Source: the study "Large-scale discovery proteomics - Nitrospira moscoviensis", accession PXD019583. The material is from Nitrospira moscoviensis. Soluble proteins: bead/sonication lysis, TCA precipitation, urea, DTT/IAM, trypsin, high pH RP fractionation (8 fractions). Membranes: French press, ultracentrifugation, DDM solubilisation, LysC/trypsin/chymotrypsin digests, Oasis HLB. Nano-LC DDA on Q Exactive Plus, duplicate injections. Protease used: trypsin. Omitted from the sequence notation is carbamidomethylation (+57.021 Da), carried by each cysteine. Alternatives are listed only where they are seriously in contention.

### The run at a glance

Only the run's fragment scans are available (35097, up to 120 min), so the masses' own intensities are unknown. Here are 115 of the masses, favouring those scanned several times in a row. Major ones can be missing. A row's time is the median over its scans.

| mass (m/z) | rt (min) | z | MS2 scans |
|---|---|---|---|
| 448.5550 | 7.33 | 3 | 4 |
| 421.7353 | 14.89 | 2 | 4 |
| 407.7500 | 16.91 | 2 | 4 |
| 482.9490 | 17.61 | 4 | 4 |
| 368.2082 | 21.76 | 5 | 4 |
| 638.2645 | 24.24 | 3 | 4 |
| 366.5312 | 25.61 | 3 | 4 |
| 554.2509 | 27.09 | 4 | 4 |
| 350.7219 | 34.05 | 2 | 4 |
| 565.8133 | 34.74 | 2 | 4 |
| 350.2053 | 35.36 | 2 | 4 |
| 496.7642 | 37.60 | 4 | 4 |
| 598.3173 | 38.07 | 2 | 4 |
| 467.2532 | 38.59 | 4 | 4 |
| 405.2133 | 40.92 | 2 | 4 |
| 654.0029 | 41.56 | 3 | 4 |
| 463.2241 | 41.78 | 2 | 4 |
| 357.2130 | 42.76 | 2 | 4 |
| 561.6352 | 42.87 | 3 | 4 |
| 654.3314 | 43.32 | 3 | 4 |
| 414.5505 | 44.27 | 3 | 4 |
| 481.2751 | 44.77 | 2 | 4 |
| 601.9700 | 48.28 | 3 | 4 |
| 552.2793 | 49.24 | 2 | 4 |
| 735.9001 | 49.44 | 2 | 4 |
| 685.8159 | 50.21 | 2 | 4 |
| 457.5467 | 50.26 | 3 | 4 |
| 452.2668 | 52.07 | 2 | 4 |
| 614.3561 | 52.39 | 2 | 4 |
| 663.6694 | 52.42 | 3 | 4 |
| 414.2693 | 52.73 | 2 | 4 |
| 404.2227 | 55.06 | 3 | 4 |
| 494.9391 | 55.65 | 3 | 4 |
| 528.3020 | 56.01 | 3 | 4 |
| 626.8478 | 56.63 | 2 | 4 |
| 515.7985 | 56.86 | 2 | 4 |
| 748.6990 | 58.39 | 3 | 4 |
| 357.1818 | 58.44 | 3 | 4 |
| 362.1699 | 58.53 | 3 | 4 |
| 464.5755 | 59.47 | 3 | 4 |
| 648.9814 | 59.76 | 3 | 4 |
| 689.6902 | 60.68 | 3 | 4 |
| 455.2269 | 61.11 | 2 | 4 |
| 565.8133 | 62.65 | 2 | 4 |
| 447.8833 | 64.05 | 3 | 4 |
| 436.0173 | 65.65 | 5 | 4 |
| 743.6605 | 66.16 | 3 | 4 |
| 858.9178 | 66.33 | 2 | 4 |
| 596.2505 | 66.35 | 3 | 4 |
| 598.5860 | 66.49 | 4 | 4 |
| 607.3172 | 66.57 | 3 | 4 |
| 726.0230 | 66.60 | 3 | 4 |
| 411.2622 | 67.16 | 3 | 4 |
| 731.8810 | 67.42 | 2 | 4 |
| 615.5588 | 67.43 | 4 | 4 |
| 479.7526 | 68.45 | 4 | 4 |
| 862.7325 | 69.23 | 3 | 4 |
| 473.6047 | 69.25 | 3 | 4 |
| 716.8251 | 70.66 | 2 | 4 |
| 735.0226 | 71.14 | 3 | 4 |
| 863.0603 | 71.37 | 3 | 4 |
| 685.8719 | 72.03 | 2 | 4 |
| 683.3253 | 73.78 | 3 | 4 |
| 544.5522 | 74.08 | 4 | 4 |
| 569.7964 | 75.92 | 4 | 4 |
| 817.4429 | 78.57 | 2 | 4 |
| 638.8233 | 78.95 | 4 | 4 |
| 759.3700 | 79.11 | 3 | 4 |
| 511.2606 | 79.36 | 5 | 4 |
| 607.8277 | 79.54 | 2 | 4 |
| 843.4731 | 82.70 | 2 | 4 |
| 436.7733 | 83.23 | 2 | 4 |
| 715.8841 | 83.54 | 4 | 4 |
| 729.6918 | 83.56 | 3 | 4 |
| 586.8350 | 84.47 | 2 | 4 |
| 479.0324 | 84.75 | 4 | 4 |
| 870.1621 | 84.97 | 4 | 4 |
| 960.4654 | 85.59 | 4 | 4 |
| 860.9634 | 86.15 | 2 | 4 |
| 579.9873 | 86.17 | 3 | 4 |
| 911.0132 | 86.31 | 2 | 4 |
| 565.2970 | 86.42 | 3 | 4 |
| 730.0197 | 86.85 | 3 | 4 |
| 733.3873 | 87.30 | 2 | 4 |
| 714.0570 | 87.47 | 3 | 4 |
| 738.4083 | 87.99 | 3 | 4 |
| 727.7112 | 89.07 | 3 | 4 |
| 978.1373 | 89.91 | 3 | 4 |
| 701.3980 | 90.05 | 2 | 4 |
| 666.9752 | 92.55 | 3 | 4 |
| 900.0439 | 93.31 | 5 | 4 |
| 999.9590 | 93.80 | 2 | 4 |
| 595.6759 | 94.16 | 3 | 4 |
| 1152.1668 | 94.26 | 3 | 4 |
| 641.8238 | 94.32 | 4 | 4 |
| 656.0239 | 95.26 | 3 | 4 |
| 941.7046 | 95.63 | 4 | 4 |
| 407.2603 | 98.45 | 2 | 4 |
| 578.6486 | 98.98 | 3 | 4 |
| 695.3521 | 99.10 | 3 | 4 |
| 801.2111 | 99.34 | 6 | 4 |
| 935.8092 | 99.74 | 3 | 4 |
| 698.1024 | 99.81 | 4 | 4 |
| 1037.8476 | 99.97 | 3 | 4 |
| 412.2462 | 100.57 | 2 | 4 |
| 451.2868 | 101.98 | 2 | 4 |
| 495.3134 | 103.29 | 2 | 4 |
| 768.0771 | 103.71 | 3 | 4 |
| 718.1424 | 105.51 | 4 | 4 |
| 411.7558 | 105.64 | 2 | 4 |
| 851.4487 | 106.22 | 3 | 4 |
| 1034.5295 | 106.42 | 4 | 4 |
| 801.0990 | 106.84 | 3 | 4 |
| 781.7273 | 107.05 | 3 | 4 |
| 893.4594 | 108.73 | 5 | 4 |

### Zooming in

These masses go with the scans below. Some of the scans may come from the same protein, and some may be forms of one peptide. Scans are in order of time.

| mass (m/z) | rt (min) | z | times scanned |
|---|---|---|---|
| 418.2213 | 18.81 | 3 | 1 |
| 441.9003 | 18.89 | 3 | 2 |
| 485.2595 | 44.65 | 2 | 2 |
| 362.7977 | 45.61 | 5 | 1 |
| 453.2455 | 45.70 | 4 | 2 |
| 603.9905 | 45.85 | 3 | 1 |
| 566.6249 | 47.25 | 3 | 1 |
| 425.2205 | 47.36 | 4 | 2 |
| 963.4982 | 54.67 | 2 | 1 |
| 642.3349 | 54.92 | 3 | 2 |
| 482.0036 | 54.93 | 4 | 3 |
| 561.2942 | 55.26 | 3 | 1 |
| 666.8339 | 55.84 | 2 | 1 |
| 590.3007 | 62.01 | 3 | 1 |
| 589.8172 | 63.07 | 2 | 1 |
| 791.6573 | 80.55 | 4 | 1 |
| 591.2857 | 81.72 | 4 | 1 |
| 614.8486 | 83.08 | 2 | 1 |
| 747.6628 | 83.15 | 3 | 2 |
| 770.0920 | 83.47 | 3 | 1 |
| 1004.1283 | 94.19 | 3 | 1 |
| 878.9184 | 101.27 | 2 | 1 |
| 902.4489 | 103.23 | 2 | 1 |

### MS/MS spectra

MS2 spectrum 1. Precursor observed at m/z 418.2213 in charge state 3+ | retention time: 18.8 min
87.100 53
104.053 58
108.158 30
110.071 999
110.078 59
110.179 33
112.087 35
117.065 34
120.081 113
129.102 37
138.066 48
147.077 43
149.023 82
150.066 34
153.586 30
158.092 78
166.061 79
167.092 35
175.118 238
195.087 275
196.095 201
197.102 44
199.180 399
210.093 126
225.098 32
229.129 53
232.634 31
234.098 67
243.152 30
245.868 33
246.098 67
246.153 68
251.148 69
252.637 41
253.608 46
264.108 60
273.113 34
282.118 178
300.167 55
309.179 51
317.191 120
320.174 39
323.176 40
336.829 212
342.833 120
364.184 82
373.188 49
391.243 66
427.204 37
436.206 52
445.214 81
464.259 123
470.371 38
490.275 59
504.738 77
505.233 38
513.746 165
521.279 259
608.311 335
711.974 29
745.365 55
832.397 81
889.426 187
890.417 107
Top hit: LIHGSHSGFAAR (confident)
Protein: NmrA-like family domain-containing protein 1 (NMRAL, A0A0K2GHQ7)
Fragment ions: [(110.07, "immonium H"), (112.09, "immonium R-NH3"), (120.08, "immonium F"), (158.09, "y_1-NH3"), (167.09, "internal HG-CO"), (175.12, "y_1"), (195.09, "internal HG"), (197.10, "internal SH-CO"), (199.18, "a_2"), (225.10, "internal SH"), (229.13, "y_2-NH3"), (232.63, "y_4^2"), (246.15, "y_2"), (251.15, "internal IH"), (264.11, "internal HGS-H2O"), (282.12, "internal HGS"), (300.17, "y_3-NH3"), (317.19, "y_3"), (323.18, "b_6^2"), (342.83, "y_10^3"), (364.18, "y_7-H2O^2"), (373.19, "y_7^2"), (436.21, "y_9-H2O^2"), (445.21, "y_9^2"), (464.26, "y_4"), (490.28, "b_5-H2O"), (504.74, "y_10-H2O^2"), (505.23, "y_10-NH3^2"), (513.75, "y_10^2"), (521.28, "y_5"), (608.31, "y_6"), (745.37, "y_7"), (832.40, "y_8"), (889.43, "y_9")]

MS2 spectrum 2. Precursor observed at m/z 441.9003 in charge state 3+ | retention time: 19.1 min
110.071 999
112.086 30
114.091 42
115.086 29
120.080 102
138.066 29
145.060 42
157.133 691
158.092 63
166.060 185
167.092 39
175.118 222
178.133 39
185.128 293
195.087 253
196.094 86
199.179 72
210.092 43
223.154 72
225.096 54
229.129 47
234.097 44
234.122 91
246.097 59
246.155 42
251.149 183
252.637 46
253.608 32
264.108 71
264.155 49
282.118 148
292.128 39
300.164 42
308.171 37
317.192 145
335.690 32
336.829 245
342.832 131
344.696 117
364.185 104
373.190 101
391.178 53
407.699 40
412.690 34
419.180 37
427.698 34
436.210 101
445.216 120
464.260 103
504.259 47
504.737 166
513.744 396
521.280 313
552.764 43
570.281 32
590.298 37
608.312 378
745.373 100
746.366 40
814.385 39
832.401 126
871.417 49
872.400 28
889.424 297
Compared with scan 1, this peptide measures about 71.04 Da heavier. Shared peaks include that scan's y_6, y_7, y_7^2, y_8, y_9, y_9^2, y_10^2 and y_10^3.
Top hit: ALIHGSHSGFAAR (confident)
Protein: NmrA-like family domain-containing protein 1 (NMRAL, A0A0K2GHQ7)
Fragment ions: [(110.07, "immonium H"), (112.09, "immonium R-NH3"), (120.08, "immonium F"), (145.06, "internal GS"), (157.13, "a_2"), (158.09, "y_1-NH3"), (167.09, "internal HG-CO"), (175.12, "y_1"), (185.13, "b_2"), (195.09, "internal HG"), (223.15, "internal IH-CO"), (225.10, "internal SH"), (229.13, "y_2-NH3"), (246.16, "y_2"), (251.15, "internal IH"), (264.11, "internal HGS-H2O"), (282.12, "internal HGS"), (292.13, "internal SGF"), (300.16, "y_3-NH3"), (308.17, "internal IHG"), (317.19, "y_3"), (342.83, "y_10^3"), (364.19, "y_7-H2O^2"), (373.19, "y_7^2"), (407.70, "y_8-H2O^2"), (436.21, "y_9-H2O^2"), (445.22, "y_9^2"), (464.26, "y_4"), (504.26, "b_10^2"), (504.74, "y_10-H2O^2"), (513.74, "y_10^2"), (521.28, "y_5"), (570.28, "y_11^2"), (590.30, "y_6-H2O"), (608.31, "y_6"), (745.37, "y_7"), (814.39, "y_8-H2O"), (832.40, "y_8"), (871.42, "y_9-H2O"), (872.40, "y_9-NH3"), (889.42, "y_9")]

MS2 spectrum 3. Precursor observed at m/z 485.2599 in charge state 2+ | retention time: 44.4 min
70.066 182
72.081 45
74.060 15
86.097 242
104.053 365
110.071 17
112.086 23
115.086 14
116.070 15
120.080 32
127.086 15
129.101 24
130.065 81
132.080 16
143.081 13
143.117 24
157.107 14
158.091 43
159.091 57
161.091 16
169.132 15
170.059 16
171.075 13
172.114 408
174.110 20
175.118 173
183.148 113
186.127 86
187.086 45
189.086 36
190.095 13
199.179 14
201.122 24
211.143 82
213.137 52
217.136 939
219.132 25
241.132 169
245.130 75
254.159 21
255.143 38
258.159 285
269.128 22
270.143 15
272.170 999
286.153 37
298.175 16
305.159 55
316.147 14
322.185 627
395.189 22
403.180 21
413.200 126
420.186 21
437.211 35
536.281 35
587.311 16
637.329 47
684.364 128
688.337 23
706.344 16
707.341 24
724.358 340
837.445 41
Top hit: WVPLSDPR (confident)
Protein: NmrA-like family domain-containing protein 1 (NMRAL, A0A0K2GHQ7)
Fragment ions: [(70.07, "immonium P"), (72.08, "immonium V"), (86.10, "immonium L/I"), (112.09, "immonium R-NH3"), (157.11, "y_1-H2O"), (158.09, "y_1-NH3"), (159.09, "immonium W"), (175.12, "y_1"), (254.16, "y_2-H2O"), (255.14, "y_2-NH3"), (258.16, "a_2"), (272.17, "y_2"), (286.15, "b_2"), (298.18, "internal PLS"), (316.15, "internal LSD"), (413.20, "internal PLSD"), (587.31, "y_5"), (684.36, "y_6")]
Likely also present: MISTVDFR (2+), giving b_2 245.13, y_2 322.19, y_3 437.21, y_4 536.28, y_5 637.33, y_6 724.36, y_7 837.45

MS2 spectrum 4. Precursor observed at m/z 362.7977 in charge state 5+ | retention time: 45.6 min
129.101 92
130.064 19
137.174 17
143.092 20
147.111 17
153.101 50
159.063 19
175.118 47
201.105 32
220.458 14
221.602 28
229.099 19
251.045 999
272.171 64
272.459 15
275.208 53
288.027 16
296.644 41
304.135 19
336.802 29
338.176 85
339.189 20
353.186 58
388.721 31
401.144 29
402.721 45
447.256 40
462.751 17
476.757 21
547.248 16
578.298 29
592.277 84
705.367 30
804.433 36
Top hit: KGPDGHLVFALPMGDKK (confident)
Protein: NmrA-like family domain-containing protein 1 (NMRAL, A0A0K2GHQ7)
Fragment ions: [(129.10, "y_1-H2O"), (147.11, "y_1"), (275.21, "y_2"), (296.64, "b_6^2"), (338.18, "y_6^2"), (353.19, "b_7^2"), (401.14, "internal PMGD"), (402.72, "b_8^2"), (447.26, "y_4"), (578.30, "y_5"), (592.28, "b_6"), (705.37, "b_7"), (804.43, "b_8")]

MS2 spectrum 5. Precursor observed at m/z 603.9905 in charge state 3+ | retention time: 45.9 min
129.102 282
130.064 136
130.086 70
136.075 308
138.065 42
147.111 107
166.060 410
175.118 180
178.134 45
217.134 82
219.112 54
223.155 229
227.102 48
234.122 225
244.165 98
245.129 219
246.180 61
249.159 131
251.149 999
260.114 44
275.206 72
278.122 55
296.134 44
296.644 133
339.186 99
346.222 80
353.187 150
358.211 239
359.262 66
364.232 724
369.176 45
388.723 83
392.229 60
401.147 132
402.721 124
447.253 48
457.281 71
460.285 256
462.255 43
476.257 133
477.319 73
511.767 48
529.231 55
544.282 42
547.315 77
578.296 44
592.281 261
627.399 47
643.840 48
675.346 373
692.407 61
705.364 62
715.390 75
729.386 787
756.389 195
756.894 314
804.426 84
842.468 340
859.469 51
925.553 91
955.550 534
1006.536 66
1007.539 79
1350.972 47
Same neutral mass as scan 4, at another charge and at about the same time. Recurring here: scan 4's b_7, b_7^2, b_8, b_8^2, y_1, y_2, y_4 and y_5.
Top hit: KGPDGHLVFALPMGDKK (confident)
Protein: NmrA-like family domain-containing protein 1 (NMRAL, A0A0K2GHQ7)
Fragment ions: [(129.10, "y_1-H2O"), (130.09, "y_1-NH3"), (147.11, "y_1"), (219.11, "b_5-H2O^2"), (275.21, "y_2"), (296.64, "b_6^2"), (353.19, "b_7^2"), (402.72, "b_8^2"), (447.25, "y_4"), (476.26, "b_9^2"), (511.77, "b_10^2"), (578.30, "y_5"), (592.28, "b_6"), (675.35, "y_6"), (705.36, "b_7"), (804.43, "b_8"), (859.47, "y_8"), (1006.54, "y_9"), (1007.54, "y_9 13C")]

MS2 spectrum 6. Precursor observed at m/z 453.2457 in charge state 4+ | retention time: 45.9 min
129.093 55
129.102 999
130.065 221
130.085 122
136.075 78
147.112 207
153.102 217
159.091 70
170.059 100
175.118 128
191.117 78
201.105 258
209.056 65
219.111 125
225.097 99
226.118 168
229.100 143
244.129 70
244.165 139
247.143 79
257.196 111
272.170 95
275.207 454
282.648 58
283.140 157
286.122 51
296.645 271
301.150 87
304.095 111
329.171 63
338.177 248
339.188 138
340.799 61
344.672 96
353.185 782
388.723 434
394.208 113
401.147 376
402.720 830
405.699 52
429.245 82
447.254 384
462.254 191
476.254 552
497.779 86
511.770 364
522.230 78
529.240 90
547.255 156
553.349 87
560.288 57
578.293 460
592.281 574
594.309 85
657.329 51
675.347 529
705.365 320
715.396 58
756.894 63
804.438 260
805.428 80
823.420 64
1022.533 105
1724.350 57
The same neutral mass as scan 4, at another charge and at about the same time. Shared peaks include scan 4's b_7^2, b_8, b_8^2, y_1, y_2, y_4, y_5 and y_6^2.
Top hit: KGPDGHLVFALPMGDKK (confident)
Protein: NmrA-like family domain-containing protein 1 (NMRAL, A0A0K2GHQ7)
Fragment ions: [(129.10, "y_1-H2O"), (130.09, "y_1-NH3"), (147.11, "y_1"), (201.11, "internal PM-CO"), (219.11, "b_5-H2O^2"), (229.10, "internal PM"), (244.13, "internal DK"), (247.14, "internal VF"), (257.20, "y_2-H2O"), (275.21, "y_2"), (286.12, "internal PMG"), (296.65, "b_6^2"), (301.15, "internal GDK"), (304.10, "internal MGD"), (329.17, "y_6-H2O^2"), (338.18, "y_6^2"), (344.67, "b_7-NH3^2"), (353.19, "b_7^2"), (394.21, "b_8-NH3^2"), (401.15, "internal PMGD"), (402.72, "b_8^2"), (429.25, "y_4-H2O"), (447.25, "y_4"), (476.25, "b_9^2"), (511.77, "b_10^2"), (529.24, "internal PMGDK"), (560.29, "y_5-H2O"), (578.29, "y_5"), (592.28, "b_6"), (675.35, "y_6"), (705.37, "b_7"), (804.44, "b_8"), (823.42, "b_16-H2O^2"), (1022.53, "b_10")]

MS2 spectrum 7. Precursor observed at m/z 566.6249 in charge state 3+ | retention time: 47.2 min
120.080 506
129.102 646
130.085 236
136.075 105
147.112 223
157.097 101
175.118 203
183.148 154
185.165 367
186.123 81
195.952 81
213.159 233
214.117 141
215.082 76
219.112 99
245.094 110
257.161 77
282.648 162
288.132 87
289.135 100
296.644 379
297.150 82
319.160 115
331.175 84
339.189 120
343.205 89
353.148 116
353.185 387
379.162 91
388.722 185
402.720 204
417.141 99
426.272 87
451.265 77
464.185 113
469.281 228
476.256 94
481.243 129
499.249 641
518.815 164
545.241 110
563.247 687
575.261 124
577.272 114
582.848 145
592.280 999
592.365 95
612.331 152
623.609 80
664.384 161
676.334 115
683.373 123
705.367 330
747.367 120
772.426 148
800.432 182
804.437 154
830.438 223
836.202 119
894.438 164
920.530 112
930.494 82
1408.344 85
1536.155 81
Relative to scan 5, this peptide measures about 112.10 Da lighter. Shared peaks include that scan's b_6, b_6^2, b_7, b_7^2, b_8, b_8^2, b_9^2 and y_1. Shifted by that mass: scan 5's y_6 to 563.25 (y_5 here), y_8 to 747.37 (y_7 here), y_9 to 894.44 (y_8 here).
Top hit: KGPDGHLVFALPM[+15.9949]GDK (confident)
Protein: NmrA-like family domain-containing protein 1 (NMRAL, A0A0K2GHQ7)
Fragment ions: [(120.08, "immonium F"), (129.10, "y_1-H2O"), (130.09, "y_1-NH3"), (147.11, "y_1"), (185.17, "internal LV-CO"), (186.12, "b_2"), (213.16, "internal LV"), (219.11, "b_5-H2O^2"), (245.09, "internal PM[+15.9949]"), (288.13, "b_6-NH3^2"), (296.64, "b_6^2"), (319.16, "y_3"), (353.19, "b_7^2"), (402.72, "b_8^2"), (417.14, "internal PM[+15.9949]GD"), (476.26, "b_9^2"), (499.25, "y_5-CH4SO"), (545.24, "y_5-H2O"), (563.25, "y_5"), (575.26, "b_6-NH3"), (592.28, "b_6"), (612.33, "y_6-CH4SO"), (676.33, "y_6"), (683.37, "y_7-CH4SO"), (705.37, "b_7"), (747.37, "y_7"), (804.44, "b_8"), (830.44, "y_8-CH4SO"), (894.44, "y_8")]

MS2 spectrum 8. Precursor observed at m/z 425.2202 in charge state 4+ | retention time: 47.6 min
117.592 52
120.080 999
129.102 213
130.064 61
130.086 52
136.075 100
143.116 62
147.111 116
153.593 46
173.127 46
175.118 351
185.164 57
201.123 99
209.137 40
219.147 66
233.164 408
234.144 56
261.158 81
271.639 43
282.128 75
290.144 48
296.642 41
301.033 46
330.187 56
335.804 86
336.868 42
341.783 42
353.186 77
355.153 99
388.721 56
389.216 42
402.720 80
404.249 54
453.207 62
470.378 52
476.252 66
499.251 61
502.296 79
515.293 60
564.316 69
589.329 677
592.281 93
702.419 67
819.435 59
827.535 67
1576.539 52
The same neutral mass as scan 7, at another charge and at about the same time. Recurring here: that scan's b_6, b_6^2, b_7^2, b_8^2, b_9^2 and y_1.
Top hit: KGPDGHLVFALPM[+15.9949]GDK (probable)
Protein: NmrA-like family domain-containing protein 1 (NMRAL, A0A0K2GHQ7)
Fragment ions: [(120.08, "immonium F"), (129.10, "y_1-H2O"), (130.09, "y_1-NH3"), (147.11, "y_1"), (282.13, "y_5^2"), (296.64, "b_6^2"), (353.19, "b_7^2"), (402.72, "b_8^2"), (476.25, "b_9^2"), (499.25, "y_5-CH4SO"), (592.28, "b_6")]

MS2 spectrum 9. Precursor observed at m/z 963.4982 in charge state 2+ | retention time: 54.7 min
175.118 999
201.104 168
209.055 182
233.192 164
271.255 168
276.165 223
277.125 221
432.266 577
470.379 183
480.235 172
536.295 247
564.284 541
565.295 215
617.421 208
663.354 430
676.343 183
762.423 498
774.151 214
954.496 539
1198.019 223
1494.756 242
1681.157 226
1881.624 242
Top hit: AAGVQHVVWSTLEDTRR at M+1 (probable)
Protein: NmrA-like family domain-containing protein 1 (NMRAL, A0A0K2GHQ7)
Fragment ions: [(175.12, "y_1"), (432.27, "y_3"), (536.30, "a_6"), (564.28, "b_6"), (663.35, "b_7"), (762.42, "b_8")]

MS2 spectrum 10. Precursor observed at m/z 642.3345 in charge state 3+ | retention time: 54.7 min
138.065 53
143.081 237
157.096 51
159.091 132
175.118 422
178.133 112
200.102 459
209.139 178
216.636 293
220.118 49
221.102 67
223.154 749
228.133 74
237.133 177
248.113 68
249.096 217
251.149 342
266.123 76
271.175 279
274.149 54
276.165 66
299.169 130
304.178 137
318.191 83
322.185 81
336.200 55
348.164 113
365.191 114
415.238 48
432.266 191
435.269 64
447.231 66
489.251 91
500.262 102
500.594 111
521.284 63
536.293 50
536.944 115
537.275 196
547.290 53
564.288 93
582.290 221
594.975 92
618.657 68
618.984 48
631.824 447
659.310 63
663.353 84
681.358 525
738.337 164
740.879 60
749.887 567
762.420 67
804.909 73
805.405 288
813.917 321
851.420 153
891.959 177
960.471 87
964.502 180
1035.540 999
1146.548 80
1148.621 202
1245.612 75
Top hit: AAGVQHVVWSTLEDTRR (confident)
Protein: NmrA-like family domain-containing protein 1 (NMRAL, A0A0K2GHQ7)
Fragment ions: [(143.08, "b_2"), (157.10, "internal GV"), (159.09, "immonium W"), (175.12, "y_1"), (200.10, "b_3"), (209.14, "internal HV-CO"), (216.64, "y_3^2"), (228.13, "internal VQ"), (237.13, "internal HV"), (266.12, "internal QH"), (271.18, "a_4"), (274.15, "y_4^2"), (299.17, "b_4"), (336.20, "internal HVV"), (365.19, "internal VQH"), (415.24, "y_3-NH3"), (432.27, "y_3"), (489.25, "y_8^2"), (536.29, "a_6"), (547.29, "y_4"), (564.29, "b_6"), (582.29, "y_9^2"), (594.98, "y_15^3"), (618.66, "y_16^3"), (631.82, "y_10^2"), (659.31, "y_5-NH3"), (663.35, "b_7"), (681.36, "y_11^2"), (740.88, "y_12-H2O^2"), (749.89, "y_12^2"), (762.42, "b_8"), (804.91, "y_13-H2O^2"), (805.41, "y_13-NH3^2"), (813.92, "y_13^2"), (891.96, "y_15^2"), (960.47, "y_8-NH3"), (1035.54, "b_10"), (1146.55, "y_9-NH3"), (1245.61, "y_10-NH3")]

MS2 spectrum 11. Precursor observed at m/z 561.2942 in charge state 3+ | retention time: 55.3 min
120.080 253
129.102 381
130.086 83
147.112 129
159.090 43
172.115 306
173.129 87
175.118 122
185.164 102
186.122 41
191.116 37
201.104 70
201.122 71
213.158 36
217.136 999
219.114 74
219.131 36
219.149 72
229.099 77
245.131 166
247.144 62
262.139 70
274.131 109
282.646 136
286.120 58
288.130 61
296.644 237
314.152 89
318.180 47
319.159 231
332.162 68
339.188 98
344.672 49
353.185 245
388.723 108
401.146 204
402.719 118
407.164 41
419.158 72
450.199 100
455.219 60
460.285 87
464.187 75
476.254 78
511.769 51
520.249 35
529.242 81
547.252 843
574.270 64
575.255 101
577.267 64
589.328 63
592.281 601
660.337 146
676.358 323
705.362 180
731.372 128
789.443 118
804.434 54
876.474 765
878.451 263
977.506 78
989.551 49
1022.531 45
Relative to scan 8, this peptide measures about 15.99 Da lighter. Shared peaks include that scan's b_6, b_6^2, b_7^2, b_8^2, b_9^2 and y_1. Shifted by that mass, divided by the ion's charge: scan 8's y_5^2 to 274.13.
Top hit: KGPDGHLVFALPMGDK (confident)
Protein: NmrA-like family domain-containing protein 1 (NMRAL, A0A0K2GHQ7)
Fragment ions: [(120.08, "immonium F"), (129.10, "y_1-H2O"), (130.09, "y_1-NH3"), (147.11, "y_1"), (185.16, "internal LV-CO"), (186.12, "b_2"), (201.10, "internal PM-CO"), (213.16, "internal LV"), (219.15, "internal VF-CO"), (229.10, "internal PM"), (247.14, "internal VF"), (262.14, "y_2"), (274.13, "y_5^2"), (286.12, "internal PMG"), (288.13, "b_6-NH3^2"), (296.64, "b_6^2"), (318.18, "internal VFA"), (319.16, "y_3"), (344.67, "b_7-NH3^2"), (353.19, "b_7^2"), (401.15, "internal PMGD"), (402.72, "b_8^2"), (407.16, "internal PDGH"), (450.20, "y_4"), (455.22, "b_5"), (476.25, "b_9^2"), (511.77, "b_10^2"), (520.25, "internal PDGHL"), (529.24, "y_5-H2O"), (547.25, "y_5"), (574.27, "b_6-H2O"), (575.26, "b_6-NH3"), (592.28, "b_6"), (660.34, "y_6"), (705.36, "b_7"), (731.37, "y_7"), (804.43, "b_8"), (977.51, "y_9"), (1022.53, "b_10")]

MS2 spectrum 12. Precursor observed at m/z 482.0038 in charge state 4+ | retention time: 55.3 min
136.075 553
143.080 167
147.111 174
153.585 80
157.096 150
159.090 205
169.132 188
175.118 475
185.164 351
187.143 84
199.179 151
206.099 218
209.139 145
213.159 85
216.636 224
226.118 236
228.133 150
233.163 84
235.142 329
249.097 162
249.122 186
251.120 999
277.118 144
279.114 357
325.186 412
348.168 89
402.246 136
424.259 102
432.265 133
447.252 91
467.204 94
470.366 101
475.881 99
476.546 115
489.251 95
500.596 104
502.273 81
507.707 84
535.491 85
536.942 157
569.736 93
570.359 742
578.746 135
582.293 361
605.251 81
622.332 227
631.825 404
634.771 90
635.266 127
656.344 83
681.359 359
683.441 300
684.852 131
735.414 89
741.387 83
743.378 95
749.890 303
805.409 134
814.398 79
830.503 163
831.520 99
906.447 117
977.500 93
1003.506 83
Same neutral mass as scan 10, at another charge. The peaks in common include scan 10's y_1, y_3, y_3^2, y_8^2, y_9^2, y_10^2, y_11^2 and y_12^2.
Top hit: AAGVQHVVWSTLEDTRR (confident)
Protein: NmrA-like family domain-containing protein 1 (NMRAL, A0A0K2GHQ7)
Fragment ions: [(143.08, "b_2"), (159.09, "immonium W"), (175.12, "y_1"), (216.64, "y_3^2"), (226.12, "y_5^3"), (228.13, "internal AGV"), (432.27, "y_3"), (489.25, "y_8^2"), (582.29, "y_9^2"), (631.83, "y_10^2"), (681.36, "y_11^2"), (749.89, "y_12^2"), (805.41, "y_13-NH3^2"), (977.50, "y_8")]

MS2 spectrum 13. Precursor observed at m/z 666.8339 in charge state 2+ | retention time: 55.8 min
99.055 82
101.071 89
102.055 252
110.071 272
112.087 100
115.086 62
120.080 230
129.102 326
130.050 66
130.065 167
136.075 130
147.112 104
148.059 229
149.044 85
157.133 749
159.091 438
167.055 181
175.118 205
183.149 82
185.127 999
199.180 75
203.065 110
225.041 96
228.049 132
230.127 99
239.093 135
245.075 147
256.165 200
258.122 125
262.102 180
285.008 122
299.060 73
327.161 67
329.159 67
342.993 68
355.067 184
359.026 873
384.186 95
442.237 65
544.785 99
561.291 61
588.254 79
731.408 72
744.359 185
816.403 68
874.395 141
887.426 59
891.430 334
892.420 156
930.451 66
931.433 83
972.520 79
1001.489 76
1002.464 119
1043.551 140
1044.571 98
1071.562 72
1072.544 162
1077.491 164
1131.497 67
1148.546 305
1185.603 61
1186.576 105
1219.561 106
Top hit: LAAWFRPSAANE (confident)
Protein: Uncharacterized protein (NITMOv2_2062, A0A0K2GCA3)
Fragment ions: [(102.06, "immonium E"), (112.09, "immonium R-NH3"), (120.08, "immonium F"), (130.05, "y_1-H2O"), (148.06, "y_1"), (157.13, "a_2"), (159.09, "immonium W"), (185.13, "b_2"), (230.13, "internal AW-CO"), (245.08, "y_2-NH3"), (256.17, "b_3"), (258.12, "internal AW"), (262.10, "y_2"), (327.16, "internal PSAA"), (329.16, "internal AAW"), (442.24, "b_4"), (561.29, "internal AWFR"), (588.25, "y_6"), (744.36, "y_7"), (874.40, "y_8-NH3"), (891.43, "y_8"), (1071.56, "b_10"), (1077.49, "y_9"), (1131.50, "y_10-NH3"), (1148.55, "y_10"), (1185.60, "b_11"), (1219.56, "y_11")]

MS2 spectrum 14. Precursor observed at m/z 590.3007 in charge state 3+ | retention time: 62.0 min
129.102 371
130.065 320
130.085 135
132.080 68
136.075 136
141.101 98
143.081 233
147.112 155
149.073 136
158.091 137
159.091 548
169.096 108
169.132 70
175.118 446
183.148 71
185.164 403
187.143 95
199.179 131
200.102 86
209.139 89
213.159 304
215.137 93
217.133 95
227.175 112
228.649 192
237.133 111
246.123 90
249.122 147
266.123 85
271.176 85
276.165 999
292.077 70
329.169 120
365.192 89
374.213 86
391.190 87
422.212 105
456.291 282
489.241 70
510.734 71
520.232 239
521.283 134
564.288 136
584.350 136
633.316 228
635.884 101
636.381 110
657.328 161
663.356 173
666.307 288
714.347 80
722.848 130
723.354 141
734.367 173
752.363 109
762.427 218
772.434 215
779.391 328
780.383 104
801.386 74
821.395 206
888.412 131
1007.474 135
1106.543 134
Against scan 10, this peptide measures about 156.10 Da lighter. The peaks in common include scan 10's b_2, b_3, b_6, b_7, b_8 and y_1. Moved by the same mass: scan 10's y_3 to 276.17 (y_2 here), y_4 to 391.19 (y_3 here).
Top hit: AAGVQHVVWSTLEDTR (confident)
Protein: NmrA-like family domain-containing protein 1 (NMRAL, A0A0K2GHQ7)
Fragment ions: [(143.08, "b_2"), (158.09, "y_1-NH3"), (159.09, "immonium W"), (175.12, "y_1"), (200.10, "b_3"), (276.17, "y_2"), (365.19, "internal VQH"), (391.19, "y_3"), (422.21, "internal GVQH"), (520.23, "y_4"), (564.29, "b_6"), (633.32, "y_5"), (663.36, "b_7"), (734.37, "y_6"), (762.43, "b_8"), (821.40, "y_7"), (1007.47, "y_8"), (1106.54, "y_9")]
Likely also present: ILALGAACLSSGPADAQR (3+), giving b_2 227.18, y_3 374.21, y_4 489.24, y_6 657.33, y_7 714.35, y_8 801.39, y_9 888.41

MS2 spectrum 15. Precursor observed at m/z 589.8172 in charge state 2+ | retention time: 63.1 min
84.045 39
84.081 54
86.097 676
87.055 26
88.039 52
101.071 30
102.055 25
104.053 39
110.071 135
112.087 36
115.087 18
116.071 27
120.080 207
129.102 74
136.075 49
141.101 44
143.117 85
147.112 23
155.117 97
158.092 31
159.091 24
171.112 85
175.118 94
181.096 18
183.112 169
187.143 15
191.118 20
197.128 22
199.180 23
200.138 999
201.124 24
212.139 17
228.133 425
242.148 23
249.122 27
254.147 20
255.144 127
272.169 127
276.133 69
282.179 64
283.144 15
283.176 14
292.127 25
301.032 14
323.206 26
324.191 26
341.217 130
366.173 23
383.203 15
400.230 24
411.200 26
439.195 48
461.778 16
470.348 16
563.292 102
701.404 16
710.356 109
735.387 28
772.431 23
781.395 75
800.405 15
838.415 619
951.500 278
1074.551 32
Top hit: NLIGAFYQPR (confident)
Protein: 3-dehydroquinate synthase (aroB, A0A0K2G9M9)
Fragment ions: [(84.05, "immonium Q-NH3"), (86.10, "immonium L/I"), (87.06, "a_1"), (101.07, "immonium Q"), (112.09, "immonium R-NH3"), (120.08, "immonium F"), (136.08, "immonium Y"), (143.12, "internal IG-CO"), (158.09, "y_1-NH3"), (171.11, "internal IG"), (175.12, "y_1"), (200.14, "a_2"), (228.13, "b_2"), (242.15, "internal IGA"), (255.14, "y_2-NH3"), (272.17, "y_2"), (276.13, "internal GAF"), (292.13, "internal YQ"), (323.21, "b_3-H2O"), (324.19, "b_3-NH3"), (341.22, "b_3"), (383.20, "y_3-NH3"), (400.23, "y_3"), (411.20, "y_7-NH3^2"), (439.20, "internal FYQ"), (563.29, "y_4"), (710.36, "y_5"), (781.40, "y_6"), (838.42, "y_7"), (951.50, "y_8")]

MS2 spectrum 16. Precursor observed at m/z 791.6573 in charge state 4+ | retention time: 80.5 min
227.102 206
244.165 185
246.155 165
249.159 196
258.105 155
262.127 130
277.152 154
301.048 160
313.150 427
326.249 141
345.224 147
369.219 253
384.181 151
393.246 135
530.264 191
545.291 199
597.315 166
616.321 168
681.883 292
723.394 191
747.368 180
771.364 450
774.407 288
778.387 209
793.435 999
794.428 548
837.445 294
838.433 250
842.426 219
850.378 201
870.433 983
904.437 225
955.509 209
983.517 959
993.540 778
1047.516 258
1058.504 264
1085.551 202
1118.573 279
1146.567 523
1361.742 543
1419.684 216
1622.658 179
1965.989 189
Top hit: VREDEAAVLYLCAPNTPTGISIPVHDVAR (probable)
Protein: Aminotransferase (NITMOv2_1610, A0A0K2GAZ4)
Fragment ions: [(246.16, "y_2"), (249.16, "internal LY-CO"), (277.15, "internal LY"), (313.15, "internal PNT"), (345.22, "y_3"), (597.32, "y_5"), (723.39, "y_14-NH3^2"), (771.36, "b_7"), (793.44, "y_7"), (837.45, "y_16^2"), (842.43, "b_15-H2O^2"), (870.43, "b_8"), (983.52, "b_9"), (993.54, "y_9"), (1146.57, "b_10"), (1361.74, "y_13"), (1419.68, "b_12")]

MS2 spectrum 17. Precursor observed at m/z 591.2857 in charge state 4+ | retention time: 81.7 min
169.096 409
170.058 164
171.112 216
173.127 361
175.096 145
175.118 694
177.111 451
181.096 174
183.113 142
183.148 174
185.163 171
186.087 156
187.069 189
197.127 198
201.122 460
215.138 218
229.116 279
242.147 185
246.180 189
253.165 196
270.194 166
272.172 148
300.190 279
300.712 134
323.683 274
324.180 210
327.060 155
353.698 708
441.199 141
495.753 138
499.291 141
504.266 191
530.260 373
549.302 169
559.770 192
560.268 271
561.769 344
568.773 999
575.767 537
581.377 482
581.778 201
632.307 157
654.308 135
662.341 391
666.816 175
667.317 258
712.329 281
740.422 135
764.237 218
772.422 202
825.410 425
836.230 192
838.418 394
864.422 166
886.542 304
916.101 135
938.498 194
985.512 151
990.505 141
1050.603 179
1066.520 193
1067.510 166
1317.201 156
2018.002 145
Top hit: LRPHEIEDCLCIYASELSR at M+1 (probable)
Protein: Uncharacterized protein (NITMOv2_2944, A0A0K2GEQ7)
Fragment ions: [(175.12, "y_1"), (253.17, "b_2-NH3"), (270.19, "b_2"), (495.75, "b_8^2"), (575.77, "b_9^2"), (632.31, "b_10^2"), (662.34, "y_6"), (712.33, "b_11^2"), (825.41, "y_7"), (938.50, "y_8"), (990.51, "b_8")]

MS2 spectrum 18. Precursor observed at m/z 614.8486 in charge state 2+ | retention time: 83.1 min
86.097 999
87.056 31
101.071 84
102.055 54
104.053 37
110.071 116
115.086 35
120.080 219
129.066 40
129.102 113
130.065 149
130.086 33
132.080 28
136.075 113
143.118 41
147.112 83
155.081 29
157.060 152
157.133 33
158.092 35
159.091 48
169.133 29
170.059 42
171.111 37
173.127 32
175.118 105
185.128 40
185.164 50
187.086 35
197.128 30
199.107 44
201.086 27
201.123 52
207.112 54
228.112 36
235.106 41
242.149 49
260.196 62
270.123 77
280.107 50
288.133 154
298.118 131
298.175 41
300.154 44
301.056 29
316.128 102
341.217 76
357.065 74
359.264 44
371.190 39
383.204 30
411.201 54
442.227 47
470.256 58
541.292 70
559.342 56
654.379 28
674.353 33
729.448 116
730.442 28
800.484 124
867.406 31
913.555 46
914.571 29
Top hit: EWIAGLAEVIK (confident)
Protein: 3-dehydroquinate synthase (aroB, A0A0K2G9M9)
Fragment ions: [(86.10, "immonium L/I"), (101.07, "internal AG-CO"), (102.06, "a_1"), (129.07, "internal AG"), (129.10, "y_1-H2O"), (130.09, "y_1-NH3"), (143.12, "internal GL-CO"), (147.11, "y_1"), (157.13, "internal IA-CO"), (159.09, "immonium W"), (171.11, "internal GL"), (185.13, "internal IA"), (201.09, "internal AE"), (242.15, "internal IAG"), (260.20, "y_2"), (288.13, "a_2"), (298.12, "b_2-H2O"), (300.15, "internal AEV"), (316.13, "b_2"), (359.26, "y_3"), (371.19, "internal GLAE"), (411.20, "b_3-H2O"), (559.34, "y_5"), (729.45, "y_7"), (800.48, "y_8")]

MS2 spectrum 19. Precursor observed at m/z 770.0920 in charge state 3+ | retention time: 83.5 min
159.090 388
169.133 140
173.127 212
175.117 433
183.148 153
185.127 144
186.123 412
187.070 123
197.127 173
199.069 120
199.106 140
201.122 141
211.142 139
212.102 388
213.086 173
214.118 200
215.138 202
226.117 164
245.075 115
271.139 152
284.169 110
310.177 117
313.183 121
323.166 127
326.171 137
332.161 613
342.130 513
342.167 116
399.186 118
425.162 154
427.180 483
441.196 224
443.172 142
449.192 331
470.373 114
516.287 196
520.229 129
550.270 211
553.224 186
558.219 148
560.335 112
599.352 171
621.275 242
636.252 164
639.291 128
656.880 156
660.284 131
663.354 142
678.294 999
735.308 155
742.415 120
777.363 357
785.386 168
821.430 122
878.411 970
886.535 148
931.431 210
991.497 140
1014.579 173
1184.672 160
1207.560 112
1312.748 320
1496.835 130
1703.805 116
Top hit: no confident match

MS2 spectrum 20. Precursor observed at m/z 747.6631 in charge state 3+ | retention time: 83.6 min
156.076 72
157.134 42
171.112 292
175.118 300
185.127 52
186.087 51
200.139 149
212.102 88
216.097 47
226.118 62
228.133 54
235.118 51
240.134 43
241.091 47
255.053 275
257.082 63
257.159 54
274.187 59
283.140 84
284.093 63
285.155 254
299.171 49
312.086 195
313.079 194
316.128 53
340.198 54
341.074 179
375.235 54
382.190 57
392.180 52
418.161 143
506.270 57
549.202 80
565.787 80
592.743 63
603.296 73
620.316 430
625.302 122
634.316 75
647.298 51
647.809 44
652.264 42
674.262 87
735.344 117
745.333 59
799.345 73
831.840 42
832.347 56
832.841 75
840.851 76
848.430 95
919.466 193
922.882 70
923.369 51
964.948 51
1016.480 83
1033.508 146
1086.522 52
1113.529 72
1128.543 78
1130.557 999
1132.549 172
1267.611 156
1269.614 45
Top hit: none found

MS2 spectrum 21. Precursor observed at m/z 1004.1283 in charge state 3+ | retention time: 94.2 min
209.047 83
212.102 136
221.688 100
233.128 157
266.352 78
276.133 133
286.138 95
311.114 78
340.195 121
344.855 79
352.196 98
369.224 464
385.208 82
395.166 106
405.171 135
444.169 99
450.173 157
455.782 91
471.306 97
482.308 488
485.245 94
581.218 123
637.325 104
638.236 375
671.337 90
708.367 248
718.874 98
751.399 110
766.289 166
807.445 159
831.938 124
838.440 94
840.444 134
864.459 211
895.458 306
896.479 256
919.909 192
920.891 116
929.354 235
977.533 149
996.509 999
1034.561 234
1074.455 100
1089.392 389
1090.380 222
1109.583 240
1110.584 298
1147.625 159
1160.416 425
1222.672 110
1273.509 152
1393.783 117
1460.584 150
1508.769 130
Top hit: SLIHGEAVGIGLFQEADLACYQGMCDR (confident)
Protein: 3-dehydroquinate synthase (aroB, A0A0K2G9M9)
Fragment ions: [(311.11, "y_5-NH3^2"), (395.17, "internal HGEA"), (444.17, "internal QEAD"), (450.17, "y_3"), (581.22, "y_4"), (637.33, "b_6"), (638.24, "y_5"), (708.37, "b_7"), (766.29, "y_6"), (807.45, "b_8"), (864.46, "b_9"), (929.35, "y_7"), (977.53, "b_10"), (1034.56, "b_11"), (1089.39, "y_8"), (1147.63, "b_12"), (1160.42, "y_9"), (1273.51, "y_10")]

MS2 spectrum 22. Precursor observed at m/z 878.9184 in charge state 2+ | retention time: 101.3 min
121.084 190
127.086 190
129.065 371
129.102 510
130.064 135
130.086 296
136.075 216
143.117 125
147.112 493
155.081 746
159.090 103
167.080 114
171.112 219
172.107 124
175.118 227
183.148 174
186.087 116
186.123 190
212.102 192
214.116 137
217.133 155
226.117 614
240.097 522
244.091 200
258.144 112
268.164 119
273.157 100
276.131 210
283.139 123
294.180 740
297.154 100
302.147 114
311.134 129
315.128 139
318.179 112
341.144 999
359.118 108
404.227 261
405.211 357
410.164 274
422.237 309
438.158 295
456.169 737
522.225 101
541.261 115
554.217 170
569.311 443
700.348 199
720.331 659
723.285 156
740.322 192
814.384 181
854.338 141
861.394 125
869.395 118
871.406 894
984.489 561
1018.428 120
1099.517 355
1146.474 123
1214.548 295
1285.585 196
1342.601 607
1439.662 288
Top hit: LGFPGADDLGNMFQFK (confident)
Protein: NmrA-like family domain-containing protein 1 (NMRAL, A0A0K2GHQ7)
Fragment ions: [(127.09, "internal PG-CO"), (129.07, "internal GA"), (129.10, "y_1-H2O"), (130.09, "y_1-NH3"), (143.12, "a_2"), (147.11, "y_1"), (155.08, "internal PG"), (171.11, "b_2"), (226.12, "internal PGA"), (244.09, "internal GAD"), (276.13, "internal FQ"), (294.18, "y_2"), (302.15, "internal GFP"), (318.18, "b_3"), (341.14, "internal PGAD"), (359.12, "internal GADD"), (404.23, "y_3-H2O"), (405.21, "y_3-NH3"), (422.24, "y_3"), (456.17, "internal PGADD"), (541.26, "y_9-H2O^2"), (569.31, "y_4"), (700.35, "y_5"), (720.33, "y_13^2"), (814.38, "y_6"), (871.41, "y_7"), (984.49, "y_8"), (1099.52, "y_9"), (1214.55, "y_10"), (1285.59, "y_11"), (1342.60, "y_12"), (1439.66, "y_13")]

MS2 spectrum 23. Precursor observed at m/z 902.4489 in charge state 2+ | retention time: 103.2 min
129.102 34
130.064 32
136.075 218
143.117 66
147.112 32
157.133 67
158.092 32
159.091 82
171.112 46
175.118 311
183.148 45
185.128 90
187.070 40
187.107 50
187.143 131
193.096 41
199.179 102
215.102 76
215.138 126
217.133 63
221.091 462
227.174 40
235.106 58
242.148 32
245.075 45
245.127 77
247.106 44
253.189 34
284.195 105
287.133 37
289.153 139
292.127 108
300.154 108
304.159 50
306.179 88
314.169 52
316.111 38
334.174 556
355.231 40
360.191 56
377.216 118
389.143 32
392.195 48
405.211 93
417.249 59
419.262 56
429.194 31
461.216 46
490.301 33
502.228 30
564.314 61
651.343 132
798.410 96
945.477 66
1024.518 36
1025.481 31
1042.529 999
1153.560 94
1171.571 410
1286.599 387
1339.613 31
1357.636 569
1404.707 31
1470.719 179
Top hit: YGIIADEPFFSFLER (confident)
Protein: 3-dehydroquinate synthase (aroB, A0A0K2G9M9)
Fragment ions: [(136.08, "immonium Y"), (143.12, "internal GI-CO"), (157.13, "internal IA-CO"), (158.09, "y_1-NH3"), (171.11, "internal GI"), (175.12, "y_1"), (185.13, "internal IA"), (187.07, "internal AD"), (193.10, "a_2"), (199.18, "internal II-CO"), (217.13, "internal PF-CO"), (221.09, "b_2"), (227.17, "internal II"), (235.11, "internal FS"), (245.08, "internal DE"), (245.13, "internal PF"), (284.20, "internal GII"), (287.13, "y_2-NH3"), (300.15, "internal IAD"), (304.16, "y_2"), (306.18, "a_3"), (316.11, "internal ADE"), (334.17, "b_3"), (355.23, "internal GIIA"), (392.20, "internal PFF"), (429.19, "internal IADE"), (564.31, "y_4"), (651.34, "y_5"), (798.41, "y_6"), (945.48, "y_7"), (1024.52, "y_8-H2O"), (1042.53, "y_8"), (1153.56, "b_10"), (1171.57, "y_9"), (1286.60, "y_10"), (1339.61, "y_11-H2O"), (1357.64, "y_11"), (1470.72, "y_12")]

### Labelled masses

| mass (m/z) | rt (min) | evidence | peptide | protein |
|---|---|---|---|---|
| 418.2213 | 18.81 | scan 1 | LIHGSHSGFAAR | NMRAL |
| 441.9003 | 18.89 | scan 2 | ALIHGSHSGFAAR | NMRAL |
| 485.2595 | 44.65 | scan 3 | WVPLSDPR | NMRAL |
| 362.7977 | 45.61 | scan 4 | KGPDGHLVFALPMGDKK | NMRAL |
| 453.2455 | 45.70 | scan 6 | KGPDGHLVFALPMGDKK | NMRAL |
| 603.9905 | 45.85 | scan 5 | KGPDGHLVFALPMGDKK | NMRAL |
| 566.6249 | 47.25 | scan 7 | KGPDGHLVFALPM[+15.9949]GDK | NMRAL |
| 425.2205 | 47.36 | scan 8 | KGPDGHLVFALPM[+15.9949]GDK | NMRAL |
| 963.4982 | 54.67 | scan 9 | AAGVQHVVWSTLEDTRR at M+1 | NMRAL |
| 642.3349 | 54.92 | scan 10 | AAGVQHVVWSTLEDTRR | NMRAL |
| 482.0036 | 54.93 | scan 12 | AAGVQHVVWSTLEDTRR | NMRAL |
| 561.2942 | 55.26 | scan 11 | KGPDGHLVFALPMGDK | NMRAL |
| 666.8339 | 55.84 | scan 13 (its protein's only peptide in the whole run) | LAAWFRPSAANE | Uncharacterized protein (A0A0K2GCA3) (rests on one peptide) |
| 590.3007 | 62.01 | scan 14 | AAGVQHVVWSTLEDTR | NMRAL |
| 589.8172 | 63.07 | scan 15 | NLIGAFYQPR | aroB |
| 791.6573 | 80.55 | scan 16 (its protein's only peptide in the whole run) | VREDEAAVLYLCAPNTPTGISIPVHDVAR | Aminotransferase (A0A0K2GAZ4) (rests on one peptide) |
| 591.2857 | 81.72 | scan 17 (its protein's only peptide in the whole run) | LRPHEIEDCLCIYASELSR at M+1 | Uncharacterized protein (A0A0K2GEQ7) (rests on one peptide) |
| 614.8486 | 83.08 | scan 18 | EWIAGLAEVIK | aroB |
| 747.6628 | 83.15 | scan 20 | unassigned | - |
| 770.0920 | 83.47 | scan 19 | unassigned | - |
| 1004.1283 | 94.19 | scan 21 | SLIHGEAVGIGLFQEADLACYQGMCDR | aroB |
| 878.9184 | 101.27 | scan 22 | LGFPGADDLGNMFQFK | NMRAL |
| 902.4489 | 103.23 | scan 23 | YGIIADEPFFSFLER | aroB |

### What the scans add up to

- Scans 1, 2, 3, 4, 5, 6, 7, 8, 9, 10, 11, 12, 14 and 22: 8 peptides of NmrA-like family domain-containing protein 1 (NMRAL, A0A0K2GHQ7). These scans cover residues 23-35, 105-129, 180-196 and 261-276 of its 316 residues.
- Scans 15, 18, 21 and 23: 4 peptides of 3-dehydroquinate synthase (aroB, A0A0K2G9M9). These scans cover residues 156-165, 181-206 and 265-291 of its 376 residues.